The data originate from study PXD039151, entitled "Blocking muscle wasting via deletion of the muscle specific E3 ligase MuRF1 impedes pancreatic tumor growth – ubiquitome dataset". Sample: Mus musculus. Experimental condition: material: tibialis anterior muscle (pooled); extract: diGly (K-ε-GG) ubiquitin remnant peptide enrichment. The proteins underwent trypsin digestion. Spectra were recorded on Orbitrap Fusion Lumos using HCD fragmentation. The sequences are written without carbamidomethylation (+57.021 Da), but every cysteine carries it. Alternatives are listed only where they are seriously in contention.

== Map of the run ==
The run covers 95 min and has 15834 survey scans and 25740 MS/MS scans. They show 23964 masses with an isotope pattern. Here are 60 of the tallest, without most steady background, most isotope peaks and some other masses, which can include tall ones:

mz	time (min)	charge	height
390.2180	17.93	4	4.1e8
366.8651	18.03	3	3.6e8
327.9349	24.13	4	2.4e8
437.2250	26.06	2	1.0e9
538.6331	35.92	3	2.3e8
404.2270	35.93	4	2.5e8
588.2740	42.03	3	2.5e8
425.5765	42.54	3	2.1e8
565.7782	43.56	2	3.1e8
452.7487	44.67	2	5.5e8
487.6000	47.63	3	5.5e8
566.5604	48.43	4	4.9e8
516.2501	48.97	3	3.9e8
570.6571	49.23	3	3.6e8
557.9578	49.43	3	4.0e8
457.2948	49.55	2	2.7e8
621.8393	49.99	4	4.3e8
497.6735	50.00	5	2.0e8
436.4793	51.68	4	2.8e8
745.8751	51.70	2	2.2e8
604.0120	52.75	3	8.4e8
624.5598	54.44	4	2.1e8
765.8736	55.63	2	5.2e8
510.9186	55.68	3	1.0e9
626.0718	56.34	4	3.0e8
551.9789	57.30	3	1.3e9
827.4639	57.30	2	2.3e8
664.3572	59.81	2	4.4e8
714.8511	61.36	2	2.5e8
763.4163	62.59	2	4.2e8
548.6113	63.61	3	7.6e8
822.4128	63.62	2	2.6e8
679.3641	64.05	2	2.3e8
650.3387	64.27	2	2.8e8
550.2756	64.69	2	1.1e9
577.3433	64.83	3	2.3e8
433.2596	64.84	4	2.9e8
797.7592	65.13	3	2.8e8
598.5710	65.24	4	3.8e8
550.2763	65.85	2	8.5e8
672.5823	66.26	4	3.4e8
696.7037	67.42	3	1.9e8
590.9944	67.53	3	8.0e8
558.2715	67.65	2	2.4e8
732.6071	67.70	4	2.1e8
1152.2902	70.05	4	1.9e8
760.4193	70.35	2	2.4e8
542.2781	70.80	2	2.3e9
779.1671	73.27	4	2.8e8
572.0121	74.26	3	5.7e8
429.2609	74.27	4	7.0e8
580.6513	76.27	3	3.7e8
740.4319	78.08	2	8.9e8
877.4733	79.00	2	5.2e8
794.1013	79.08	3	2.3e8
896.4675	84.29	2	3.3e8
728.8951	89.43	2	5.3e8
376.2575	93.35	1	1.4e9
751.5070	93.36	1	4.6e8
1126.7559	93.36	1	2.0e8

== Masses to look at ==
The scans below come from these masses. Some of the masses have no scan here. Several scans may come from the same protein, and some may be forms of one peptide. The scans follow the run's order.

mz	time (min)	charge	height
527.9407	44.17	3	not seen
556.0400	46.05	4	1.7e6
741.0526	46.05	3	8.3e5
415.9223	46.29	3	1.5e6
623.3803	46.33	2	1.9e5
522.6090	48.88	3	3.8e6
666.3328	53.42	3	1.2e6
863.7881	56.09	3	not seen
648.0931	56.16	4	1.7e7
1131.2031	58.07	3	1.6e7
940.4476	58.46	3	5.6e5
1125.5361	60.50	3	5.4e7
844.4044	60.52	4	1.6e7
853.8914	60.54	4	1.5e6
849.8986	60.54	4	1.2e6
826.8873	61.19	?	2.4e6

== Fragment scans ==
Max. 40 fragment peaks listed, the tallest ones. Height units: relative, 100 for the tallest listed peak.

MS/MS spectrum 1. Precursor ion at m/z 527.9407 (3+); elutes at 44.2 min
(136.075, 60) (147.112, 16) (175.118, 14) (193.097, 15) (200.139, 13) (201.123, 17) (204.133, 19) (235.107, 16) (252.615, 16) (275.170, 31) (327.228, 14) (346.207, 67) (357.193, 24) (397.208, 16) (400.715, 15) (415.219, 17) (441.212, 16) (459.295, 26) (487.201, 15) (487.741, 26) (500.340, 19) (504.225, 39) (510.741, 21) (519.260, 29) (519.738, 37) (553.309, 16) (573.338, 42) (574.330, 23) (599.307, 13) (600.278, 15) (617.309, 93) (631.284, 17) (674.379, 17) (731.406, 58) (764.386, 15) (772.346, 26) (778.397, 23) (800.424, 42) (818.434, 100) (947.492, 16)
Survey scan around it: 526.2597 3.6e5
Annotation:
| m/z | ion |
|---|---|
| 147.112 | y1 +K |
| 204.133 | y2 +G |
| 275.170 | y3 +A |
| 346.207 | y4 +A |
| 459.295 | y5 +I |
| 573.338 | y6 +N |
| 674.379 | y7 +T |
| 731.406 | y8 +G |
| 818.434 | y9 +S |
| 357.193 | b2 +K[GG]N |
| 504.225 | b3 +M[Oxidation] |
| 252.615 | b3++ |
| 617.309 | b4 +L |
| 764.386 | b5 +F |
| 800.424 | y9-H2O |
| 400.715 | y9-H2O++ |
| 947.492 | y10-H2O |
| 487.201 | b3-NH3 |
| 553.309 | b4-CH4SO |
| 599.307 | b4-H2O |
| 600.278 | b4-NH3 |
| 235.107 | internal FS |
Possible sequences:
1) K[GG]NM[Oxidation]LFSGTNIAAGK	high, 99%
Source protein: Sarcoplasmic/endoplasmic reticulum calcium ATPase 1 (Atp2a1, Q8R429) (or a close relative)

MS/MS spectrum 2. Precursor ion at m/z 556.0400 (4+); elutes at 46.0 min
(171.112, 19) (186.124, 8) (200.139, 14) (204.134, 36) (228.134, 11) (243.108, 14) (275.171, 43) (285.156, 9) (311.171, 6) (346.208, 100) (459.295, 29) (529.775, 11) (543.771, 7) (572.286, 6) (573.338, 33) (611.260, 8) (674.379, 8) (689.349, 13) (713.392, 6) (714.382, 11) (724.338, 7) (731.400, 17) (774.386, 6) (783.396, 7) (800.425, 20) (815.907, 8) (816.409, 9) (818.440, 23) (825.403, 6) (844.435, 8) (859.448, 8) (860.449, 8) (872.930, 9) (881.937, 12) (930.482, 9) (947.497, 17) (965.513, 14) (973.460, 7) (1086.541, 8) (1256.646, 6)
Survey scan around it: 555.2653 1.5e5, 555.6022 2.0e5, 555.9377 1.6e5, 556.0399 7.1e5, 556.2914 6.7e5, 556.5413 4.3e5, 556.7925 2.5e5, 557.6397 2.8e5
Relative to scan 1, this peptide measures about 639.33 Da heavier. The peaks in common include that scan's y2, y3, y4, y5, y6, y7, y8 and y9. Shifted by that mass, divided by the ion's charge: that scan's b3++ to 572.286 (b9++ here), b4 to 1256.646 (b10 here).
Annotation:
| m/z | ion |
|---|---|
| 204.134 | y2 +GK |
| 275.171 | y3 +A |
| 346.208 | y4 +A |
| 459.295 | y5 +I |
| 573.338 | y6 +N |
| 674.379 | y7 +T |
| 731.400 | y8 +G |
| 818.440 | y9 +S |
| 965.513 | y10 +F |
| 783.396 | y14++ |
| 171.112 | b2 +AV |
| 285.156 | b3 +N |
| 572.286 | b9++ |
| 1256.646 | b10 +L |
| 774.386 | b13++ +FSG |
| 881.937 | b15++ +TN |
| 186.124 | y2-H2O |
| 713.392 | y8-H2O |
| 714.382 | y8-NH3 |
| 800.425 | y9-H2O |
| 947.497 | y10-H2O |
| 815.907 | b14-H2O++ |
| 816.409 | b14-NH3++ |
| 872.930 | b15-H2O++ |
| 200.139 | internal NI-CO |
| 228.134 | internal NI |
| 243.108 | internal NQ |
Possible sequences:
1) AVNQDKK[GG]NMLFSGTNIAAGK	low, 55%
2) AVNQDK[GG]KNMLFSGTNIAAGK	low, 45%
The fragments leave the site open.
Source protein: Sarcoplasmic/endoplasmic reticulum calcium ATPase 1 (Atp2a1, Q8R429) (or a close relative)

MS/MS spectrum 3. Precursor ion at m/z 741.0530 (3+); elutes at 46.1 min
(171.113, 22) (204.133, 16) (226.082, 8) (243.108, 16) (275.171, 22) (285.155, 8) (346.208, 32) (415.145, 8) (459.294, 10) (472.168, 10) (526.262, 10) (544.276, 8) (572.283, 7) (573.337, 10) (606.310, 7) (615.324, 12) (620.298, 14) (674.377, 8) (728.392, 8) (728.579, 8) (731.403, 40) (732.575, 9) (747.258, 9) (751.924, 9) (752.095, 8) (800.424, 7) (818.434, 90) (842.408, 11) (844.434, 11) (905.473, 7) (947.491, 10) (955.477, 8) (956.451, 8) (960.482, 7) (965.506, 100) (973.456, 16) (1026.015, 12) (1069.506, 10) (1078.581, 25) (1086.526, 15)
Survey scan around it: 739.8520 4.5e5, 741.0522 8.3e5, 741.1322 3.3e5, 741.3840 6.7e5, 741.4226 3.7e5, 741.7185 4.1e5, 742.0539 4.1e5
Relative to scan 1, this peptide measures about 639.34 Da heavier. Shared peaks include that scan's y2, y3, y4, y5, y6, y7, y8 and y9. Shifted by that mass, divided by the ion's charge: that scan's b3++ to 572.283 (b9++ here).
Annotation:
| m/z | ion |
|---|---|
| 204.133 | y2 +GK |
| 275.171 | y3 +A |
| 346.208 | y4 +A |
| 459.294 | y5 +I |
| 573.337 | y6 +N |
| 674.377 | y7 +T |
| 731.403 | y8 +G |
| 818.434 | y9 +S |
| 965.506 | y10 +F |
| 1078.581 | y11 +L |
| 1026.015 | y18++ |
| 171.113 | b2 +AV |
| 285.155 | b3 +N |
| 572.283 | b9++ |
| 800.424 | y9-H2O |
| 947.491 | y10-H2O |
| 960.482 | y17-NH3++ |
| 243.108 | internal NQ |
Possible sequences:
1) AVNQDK[GG]KNMLFSGTNIAAGK	low, 55%
2) AVNQDKK[GG]NMLFSGTNIAAGK	low, 45%
The fragments leave the site open.
Source protein: Sarcoplasmic/endoplasmic reticulum calcium ATPase 1 (Atp2a1, Q8R429) (or a close relative)

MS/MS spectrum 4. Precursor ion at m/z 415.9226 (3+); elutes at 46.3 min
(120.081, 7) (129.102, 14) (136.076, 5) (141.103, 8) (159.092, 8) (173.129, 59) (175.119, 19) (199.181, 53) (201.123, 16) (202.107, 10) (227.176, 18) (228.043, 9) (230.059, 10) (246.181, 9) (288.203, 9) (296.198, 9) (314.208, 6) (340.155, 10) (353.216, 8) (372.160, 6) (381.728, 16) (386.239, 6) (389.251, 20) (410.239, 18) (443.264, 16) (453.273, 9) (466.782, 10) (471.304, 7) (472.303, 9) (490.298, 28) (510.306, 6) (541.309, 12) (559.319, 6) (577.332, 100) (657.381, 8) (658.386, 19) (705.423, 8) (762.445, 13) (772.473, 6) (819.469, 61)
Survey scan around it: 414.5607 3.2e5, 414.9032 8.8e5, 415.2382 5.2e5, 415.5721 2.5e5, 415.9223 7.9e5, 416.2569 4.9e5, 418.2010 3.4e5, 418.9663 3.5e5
Annotation:
| m/z | ion |
|---|---|
| 175.119 | y1 +R |
| 288.203 | y2 +L |
| 389.251 | y3 +T |
| 490.298 | y4 +T |
| 577.332 | y5 +S |
| 819.469 | y6 +K[GG] |
| 410.239 | y6++ |
| 466.782 | y7++ +I |
| 227.176 | b2 +IL |
| 314.208 | b3 +S |
| 559.319 | y5-H2O |
| 296.198 | b3-H2O |
| 199.181 | a2 |
| 173.129 | internal LS-CO |
| 201.123 | internal LS |
| 443.264 | internal SIK[GG] |
Possible sequences:
1) ILSIK[GG]STTLR	high, 99%
Source protein: Sarcoplasmic/endoplasmic reticulum calcium ATPase 1 (Atp2a1, Q8R429)

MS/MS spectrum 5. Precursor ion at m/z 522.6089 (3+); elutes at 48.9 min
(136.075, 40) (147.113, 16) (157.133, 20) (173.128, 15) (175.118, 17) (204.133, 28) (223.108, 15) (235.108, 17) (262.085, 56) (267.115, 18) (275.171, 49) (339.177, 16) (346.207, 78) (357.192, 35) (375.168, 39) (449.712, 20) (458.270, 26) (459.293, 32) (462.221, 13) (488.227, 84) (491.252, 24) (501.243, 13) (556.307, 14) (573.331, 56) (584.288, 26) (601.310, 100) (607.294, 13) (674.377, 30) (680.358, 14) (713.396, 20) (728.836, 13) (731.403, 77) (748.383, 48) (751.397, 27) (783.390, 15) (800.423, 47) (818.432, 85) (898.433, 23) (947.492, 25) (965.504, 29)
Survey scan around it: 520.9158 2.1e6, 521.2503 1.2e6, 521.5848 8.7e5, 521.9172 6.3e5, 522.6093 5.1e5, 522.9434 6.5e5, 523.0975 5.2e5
Compared with scan 1, this peptide measures about 16.00 Da lighter. The peaks in common include that scan's y2, y3, y4, y5, y6, y7, y8 and y9. Shifted by that mass: that scan's b3 to 488.227, b4 to 601.310, b5 to 748.383.
Annotation:
| m/z | ion |
|---|---|
| 147.113 | y1 +K |
| 204.133 | y2 +G |
| 275.171 | y3 +A |
| 346.207 | y4 +A |
| 459.293 | y5 +I |
| 573.331 | y6 +N |
| 674.377 | y7 +T |
| 731.403 | y8 +G |
| 818.432 | y9 +S |
| 965.504 | y10 +F |
| 357.192 | b2 +K[GG]N |
| 488.227 | b3 +M |
| 601.310 | b4 +L |
| 748.383 | b5 +F |
| 556.307 | y6-NH3 |
| 713.396 | y8-H2O |
| 800.423 | y9-H2O |
| 947.492 | y10-H2O |
| 339.177 | b2-H2O |
| 584.288 | b4-NH3 |
| 235.108 | internal FS |
Possible sequences:
1) K[GG]NMLFSGTNIAAGK	high, 99%
Source protein: Sarcoplasmic/endoplasmic reticulum calcium ATPase 1 (Atp2a1, Q8R429) (or a close relative)

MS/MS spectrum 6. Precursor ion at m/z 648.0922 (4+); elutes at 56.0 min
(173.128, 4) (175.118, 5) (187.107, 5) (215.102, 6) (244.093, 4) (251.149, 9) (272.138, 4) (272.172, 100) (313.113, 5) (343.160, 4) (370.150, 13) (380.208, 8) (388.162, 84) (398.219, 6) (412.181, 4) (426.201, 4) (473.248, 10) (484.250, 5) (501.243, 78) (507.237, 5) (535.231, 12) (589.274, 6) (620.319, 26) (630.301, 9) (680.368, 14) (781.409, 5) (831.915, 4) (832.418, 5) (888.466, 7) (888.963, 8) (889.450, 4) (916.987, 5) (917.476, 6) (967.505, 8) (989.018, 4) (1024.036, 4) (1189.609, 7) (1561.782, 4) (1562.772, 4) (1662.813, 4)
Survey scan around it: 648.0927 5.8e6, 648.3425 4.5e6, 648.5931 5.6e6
Annotation:
| m/z | ion |
|---|---|
| 175.118 | y1 +R |
| 272.172 | y2 +P |
| 484.250 | y4 +PD |
| 680.368 | y6 +PV |
| 888.466 | y16++ |
| 916.987 | y17++ +G |
| 967.505 | y18++ +T |
| 1024.036 | y19++ +L |
| 215.102 | b2 +VD |
| 343.160 | b3 +Q |
| 412.181 | b4-H2O |
| 888.963 | b17-H2O++ |
| 187.107 | a2 |
Possible sequences:
1) VDQSILTGESVSVIKHTDPVPDPR	fairly high, 90%
Source protein: Sarcoplasmic/endoplasmic reticulum calcium ATPase 1 (Atp2a1, Q8R429) (or a close relative)

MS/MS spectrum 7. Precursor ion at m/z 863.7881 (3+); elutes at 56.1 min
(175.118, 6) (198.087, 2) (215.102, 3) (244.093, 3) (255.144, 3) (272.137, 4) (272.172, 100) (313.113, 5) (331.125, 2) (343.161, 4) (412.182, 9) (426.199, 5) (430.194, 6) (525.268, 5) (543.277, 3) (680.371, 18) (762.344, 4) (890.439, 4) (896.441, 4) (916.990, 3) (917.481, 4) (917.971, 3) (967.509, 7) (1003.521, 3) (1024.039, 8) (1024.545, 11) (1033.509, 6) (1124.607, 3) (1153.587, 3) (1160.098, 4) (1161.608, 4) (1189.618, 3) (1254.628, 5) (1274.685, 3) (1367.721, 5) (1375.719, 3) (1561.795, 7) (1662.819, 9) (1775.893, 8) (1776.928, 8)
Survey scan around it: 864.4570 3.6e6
The same neutral mass as scan 6, at another charge and at about the same time. Shared peaks include scan 6's b2, b3, y1, y2, y6, y17++, y18++ and y19++.
Annotation:
| m/z | ion |
|---|---|
| 175.118 | y1 +R |
| 272.172 | y2 +P |
| 680.371 | y6 |
| 896.441 | y8 +TD |
| 1033.509 | y9 +H |
| 1161.608 | y10 +K |
| 1274.685 | y11 +I |
| 916.990 | y17++ |
| 967.509 | y18++ +T |
| 1024.039 | y19++ +L |
| 215.102 | b2 +VD |
| 343.161 | b3 +Q |
| 430.194 | b4 +S |
| 543.277 | b5 +I |
| 255.144 | y2-NH3 |
| 412.182 | b4-H2O |
| 525.268 | b5-H2O |
| 1776.928 | b17-H2O |
| 244.093 | internal DQ |
| 313.113 | internal DQS-H2O |
| 331.125 | internal DQS |
| 1024.545 | y19++ iso1 |
Possible sequences:
1) VDQSILTGESVSVIKHTDPVPDPR	high, 99%
Source protein: Sarcoplasmic/endoplasmic reticulum calcium ATPase 1 (Atp2a1, Q8R429) (or a close relative)

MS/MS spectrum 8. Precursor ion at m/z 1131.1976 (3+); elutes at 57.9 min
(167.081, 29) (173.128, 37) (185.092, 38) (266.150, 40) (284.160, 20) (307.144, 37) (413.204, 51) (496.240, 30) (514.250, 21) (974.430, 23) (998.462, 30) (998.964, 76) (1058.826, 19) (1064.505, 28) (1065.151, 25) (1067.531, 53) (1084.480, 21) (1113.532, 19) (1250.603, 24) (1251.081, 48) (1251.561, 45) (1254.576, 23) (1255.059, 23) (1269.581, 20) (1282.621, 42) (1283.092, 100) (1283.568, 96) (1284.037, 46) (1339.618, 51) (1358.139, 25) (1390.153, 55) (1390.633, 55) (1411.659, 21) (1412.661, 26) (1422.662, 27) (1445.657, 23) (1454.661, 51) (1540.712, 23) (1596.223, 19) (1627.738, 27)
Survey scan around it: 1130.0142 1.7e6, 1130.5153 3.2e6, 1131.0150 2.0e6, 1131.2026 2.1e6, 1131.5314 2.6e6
Annotation:
| m/z | ion |
|---|---|
| 307.144 | y2 +CK |
| 974.430 | y17++ |
| 1254.576 | y22++ |
| 1283.092 | y23++ +G |
| 1339.618 | y24++ +L |
| 1390.153 | y25++ +T |
| 1454.661 | y26++ +E |
| 1596.223 | y29++ +PSV |
| 1251.081 | y23-CH4SO++ |
| 1358.139 | y25-CH4SO++ |
| 1422.662 | y26-CH4SO++ |
| 1445.657 | y26-H2O++ |
| 173.128 | a2 |
| 266.150 | internal PSV-H2O |
| 284.160 | internal PSV |
| 413.204 | internal PSVE |
| 514.250 | internal PSVET |
Possible sequences:
1) SLPSVETLGCTSVICSDKTGTLTTNQ[Deamidated]M[Oxidation]SVCK	very low, 15%
2) SLPSVETLGCTSVICSDKTGTLTTN[Deamidated]QM[Oxidation]SVCK	very low, 15%
The fragments leave the site open.
Source protein: Sarcoplasmic/endoplasmic reticulum calcium ATPase 1 (Atp2a1, Q8R429), if the peptide is right

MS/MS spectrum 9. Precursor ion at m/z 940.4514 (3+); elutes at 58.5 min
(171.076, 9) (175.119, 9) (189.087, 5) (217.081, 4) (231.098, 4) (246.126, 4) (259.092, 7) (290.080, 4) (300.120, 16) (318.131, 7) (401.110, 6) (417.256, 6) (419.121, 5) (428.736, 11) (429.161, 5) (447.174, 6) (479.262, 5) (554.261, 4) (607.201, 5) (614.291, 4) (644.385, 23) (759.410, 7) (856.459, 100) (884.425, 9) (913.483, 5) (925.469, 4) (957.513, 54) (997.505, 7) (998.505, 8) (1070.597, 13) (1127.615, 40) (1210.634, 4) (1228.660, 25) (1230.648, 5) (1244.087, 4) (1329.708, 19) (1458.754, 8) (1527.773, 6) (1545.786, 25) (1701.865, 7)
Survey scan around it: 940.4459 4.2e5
Annotation:
| m/z | ion |
|---|---|
| 175.119 | y1 +R |
| 417.256 | y2 +K[GG] |
| 644.385 | y4 +QV |
| 759.410 | y5 +D |
| 856.459 | y6 +P |
| 428.736 | y6++ |
| 957.513 | y7 +T |
| 479.262 | y7++ |
| 1070.597 | y8 +L |
| 1127.615 | y9 +G |
| 1228.660 | y10 +T |
| 1329.708 | y11 +T |
| 1458.754 | y12 +E |
| 1545.786 | y13 +S |
| 1701.865 | y15 +GV |
| 189.087 | b2 +ST |
| 318.131 | b3 +E |
| 447.174 | b4 +E |
| 607.201 | b5 +C |
| 1527.773 | y13-H2O |
| 997.505 | y17-H2O++ |
| 171.076 | b2-H2O |
| 300.120 | b3-H2O |
| 429.161 | b4-H2O |
| 217.081 | internal SE |
| 231.098 | internal TE |
| 259.092 | internal EE |
| 290.080 | internal EC |
| 401.110 | internal EEC-H2O |
| 419.121 | internal EEC |
Possible sequences:
1) STEECLSYFGVSETTGLTPDQVK[GG]R picked at isotope +1	fairly high, 90%
Source protein: Sarcoplasmic/endoplasmic reticulum calcium ATPase 1 (Atp2a1, Q8R429)

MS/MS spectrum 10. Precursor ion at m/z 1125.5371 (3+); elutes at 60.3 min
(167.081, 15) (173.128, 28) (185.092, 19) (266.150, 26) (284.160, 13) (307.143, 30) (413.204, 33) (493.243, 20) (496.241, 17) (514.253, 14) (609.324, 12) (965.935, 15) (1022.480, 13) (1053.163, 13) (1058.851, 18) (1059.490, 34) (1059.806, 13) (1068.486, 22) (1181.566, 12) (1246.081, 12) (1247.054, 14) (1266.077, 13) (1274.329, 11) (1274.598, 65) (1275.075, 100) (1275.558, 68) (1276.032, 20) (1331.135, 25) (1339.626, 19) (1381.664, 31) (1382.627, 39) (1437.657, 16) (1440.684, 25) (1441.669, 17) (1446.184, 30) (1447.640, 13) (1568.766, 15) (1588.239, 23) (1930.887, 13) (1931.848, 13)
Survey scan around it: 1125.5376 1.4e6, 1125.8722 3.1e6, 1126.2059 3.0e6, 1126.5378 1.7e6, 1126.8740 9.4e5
Annotation:
| m/z | ion |
|---|---|
| 307.143 | y2 +CK |
| 493.243 | y4 +SV |
| 1068.486 | y9 |
| 1181.566 | y10 +L |
| 1339.626 | y12 +GT |
| 1440.684 | y13 +T |
| 1568.766 | y14 +K |
| 1930.887 | y17 +CSD |
| 965.935 | y17++ |
| 1022.480 | y18++ +I |
| 1246.081 | y22++ |
| 1274.598 | y23++ +G |
| 1331.135 | y24++ +L |
| 1381.664 | y25++ +T |
| 1446.184 | y26++ +E |
| 1441.669 | b27++ |
| 1266.077 | y23-NH3++ |
| 1437.657 | y26-NH3++ |
| 173.128 | a2 |
| 167.081 | internal PS-H2O |
| 185.092 | internal PS |
| 266.150 | internal PSV-H2O |
| 284.160 | internal PSV |
| 413.204 | internal PSVE |
| 514.253 | internal PSVET |
Possible sequences:
1) SLPSVETLGCTSVICSDKTGTLTTNQMSVCK	fairly high, 90%
Source protein: Sarcoplasmic/endoplasmic reticulum calcium ATPase 1 (Atp2a1, Q8R429)

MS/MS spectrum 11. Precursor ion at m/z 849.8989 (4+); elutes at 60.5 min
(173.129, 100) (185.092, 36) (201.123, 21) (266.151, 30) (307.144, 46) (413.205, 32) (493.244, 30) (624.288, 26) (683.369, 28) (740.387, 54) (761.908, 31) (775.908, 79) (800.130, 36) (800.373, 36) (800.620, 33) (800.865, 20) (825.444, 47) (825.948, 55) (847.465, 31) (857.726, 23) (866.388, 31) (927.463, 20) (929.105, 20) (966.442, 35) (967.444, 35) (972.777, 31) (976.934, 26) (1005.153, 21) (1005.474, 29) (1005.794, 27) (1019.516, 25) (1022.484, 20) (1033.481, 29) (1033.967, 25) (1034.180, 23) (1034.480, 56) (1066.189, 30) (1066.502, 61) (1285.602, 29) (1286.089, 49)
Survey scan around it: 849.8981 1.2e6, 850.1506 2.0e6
Annotation:
| m/z | ion |
|---|---|
| 307.144 | y2 +CK |
| 493.244 | y4 +SV |
| 624.288 | y5 +M |
| 866.388 | y7 +NQ |
| 967.444 | y8 +T |
| 976.934 | y17++ |
| 1033.481 | y18++ +I |
| 201.123 | b2 +SL |
| 173.129 | a2 |
| 413.205 | internal PSVE |
Possible sequences:
1) SLPSVETLGCTSVICSDKTGTLTTNQMSVCK with a sodium ion in place of a proton (+21.982 Da) (unlocalised)	low, 40%
Source protein: Sarcoplasmic/endoplasmic reticulum calcium ATPase 1 (Atp2a1, Q8R429), if the peptide is right

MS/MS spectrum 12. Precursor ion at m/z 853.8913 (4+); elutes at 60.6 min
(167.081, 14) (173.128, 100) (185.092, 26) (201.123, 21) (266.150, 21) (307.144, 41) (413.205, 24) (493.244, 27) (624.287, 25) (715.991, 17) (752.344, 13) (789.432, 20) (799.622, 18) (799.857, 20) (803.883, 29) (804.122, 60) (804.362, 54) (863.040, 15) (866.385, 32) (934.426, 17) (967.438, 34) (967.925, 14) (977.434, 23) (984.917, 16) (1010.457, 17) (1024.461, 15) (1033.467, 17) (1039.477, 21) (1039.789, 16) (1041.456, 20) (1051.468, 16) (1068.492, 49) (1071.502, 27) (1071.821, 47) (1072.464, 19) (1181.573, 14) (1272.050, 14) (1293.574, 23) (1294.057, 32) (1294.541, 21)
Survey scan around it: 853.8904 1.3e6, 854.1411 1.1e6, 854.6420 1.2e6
Annotation:
| m/z | ion |
|---|---|
| 307.144 | y2 +CK |
| 493.244 | y4 +SV |
| 624.287 | y5 +M |
| 752.344 | y6 +Q |
| 866.385 | y7 +N |
| 967.438 | y8 +T |
| 1068.492 | y9 +T |
| 1181.573 | y10 +L |
| 984.917 | y17++ |
| 1041.456 | y18++ +I |
| 1293.574 | y23++ |
| 201.123 | b2 +SL |
| 1051.468 | y9-NH3 |
| 173.128 | a2 |
| 167.081 | internal PS-H2O |
| 185.092 | internal PS |
| 413.205 | internal PSVE |
Possible sequences:
1) SLPSVETLGCTSVICSDKTGTLTTNQMSVCK plus a calcium ion in place of two protons (+37.947 Da), site not determined	low, 40%
Source protein: Sarcoplasmic/endoplasmic reticulum calcium ATPase 1 (Atp2a1, Q8R429), if the peptide is right

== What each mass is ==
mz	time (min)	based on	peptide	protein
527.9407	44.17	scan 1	K[GG]NM[Oxidation]LFSGTNIAAGK	Atp2a1 (or a close relative)
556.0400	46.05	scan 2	AVNQDKK[GG]NMLFSGTNIAAGK (site uncertain)	Atp2a1 (or a close relative)
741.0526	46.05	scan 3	AVNQDK[GG]KNMLFSGTNIAAGK (site uncertain)	Atp2a1 (or a close relative)
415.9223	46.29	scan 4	ILSIK[GG]STTLR	Atp2a1
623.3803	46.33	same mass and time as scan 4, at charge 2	ILSIK[GG]STTLR	Atp2a1
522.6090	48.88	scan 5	K[GG]NMLFSGTNIAAGK	Atp2a1 (or a close relative)
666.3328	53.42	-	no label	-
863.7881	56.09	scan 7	VDQSILTGESVSVIKHTDPVPDPR	Atp2a1 (or a close relative)
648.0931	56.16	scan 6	VDQSILTGESVSVIKHTDPVPDPR	Atp2a1 (or a close relative)
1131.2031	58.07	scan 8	SLPSVETLGCTSVICSDKTGTLTTNQ[Deamidated]M[Oxidation]SVCK (only a guess)	Atp2a1, if the peptide is right
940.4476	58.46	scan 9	STEECLSYFGVSETTGLTPDQVK[GG]R picked at isotope +1	Atp2a1
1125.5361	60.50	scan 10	SLPSVETLGCTSVICSDKTGTLTTNQMSVCK	Atp2a1
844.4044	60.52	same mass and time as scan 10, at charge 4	SLPSVETLGCTSVICSDKTGTLTTNQMSVCK	Atp2a1
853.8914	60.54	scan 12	SLPSVETLGCTSVICSDKTGTLTTNQMSVCK, carrying a calcium ion in place of two protons (+37.947 Da) at an undetermined site (only a guess)	Atp2a1, if the peptide is right
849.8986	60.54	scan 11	SLPSVETLGCTSVICSDKTGTLTTNQMSVCK plus a sodium ion in place of a proton (+21.982 Da), site not determined (only a guess)	Atp2a1, if the peptide is right
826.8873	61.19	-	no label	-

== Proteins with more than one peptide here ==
- Scans 1, 2, 3, 4, 5, 6, 7, 9 and 10: 6 peptides of Sarcoplasmic/endoplasmic reticulum calcium ATPase 1 (Atp2a1, Q8R429). These scans cover residues 8-31, 165-218 and 335-365 of its 994 residues. 3 of the peptides could also come from a close relative. Scans 8, 11 and 12 may belong here too.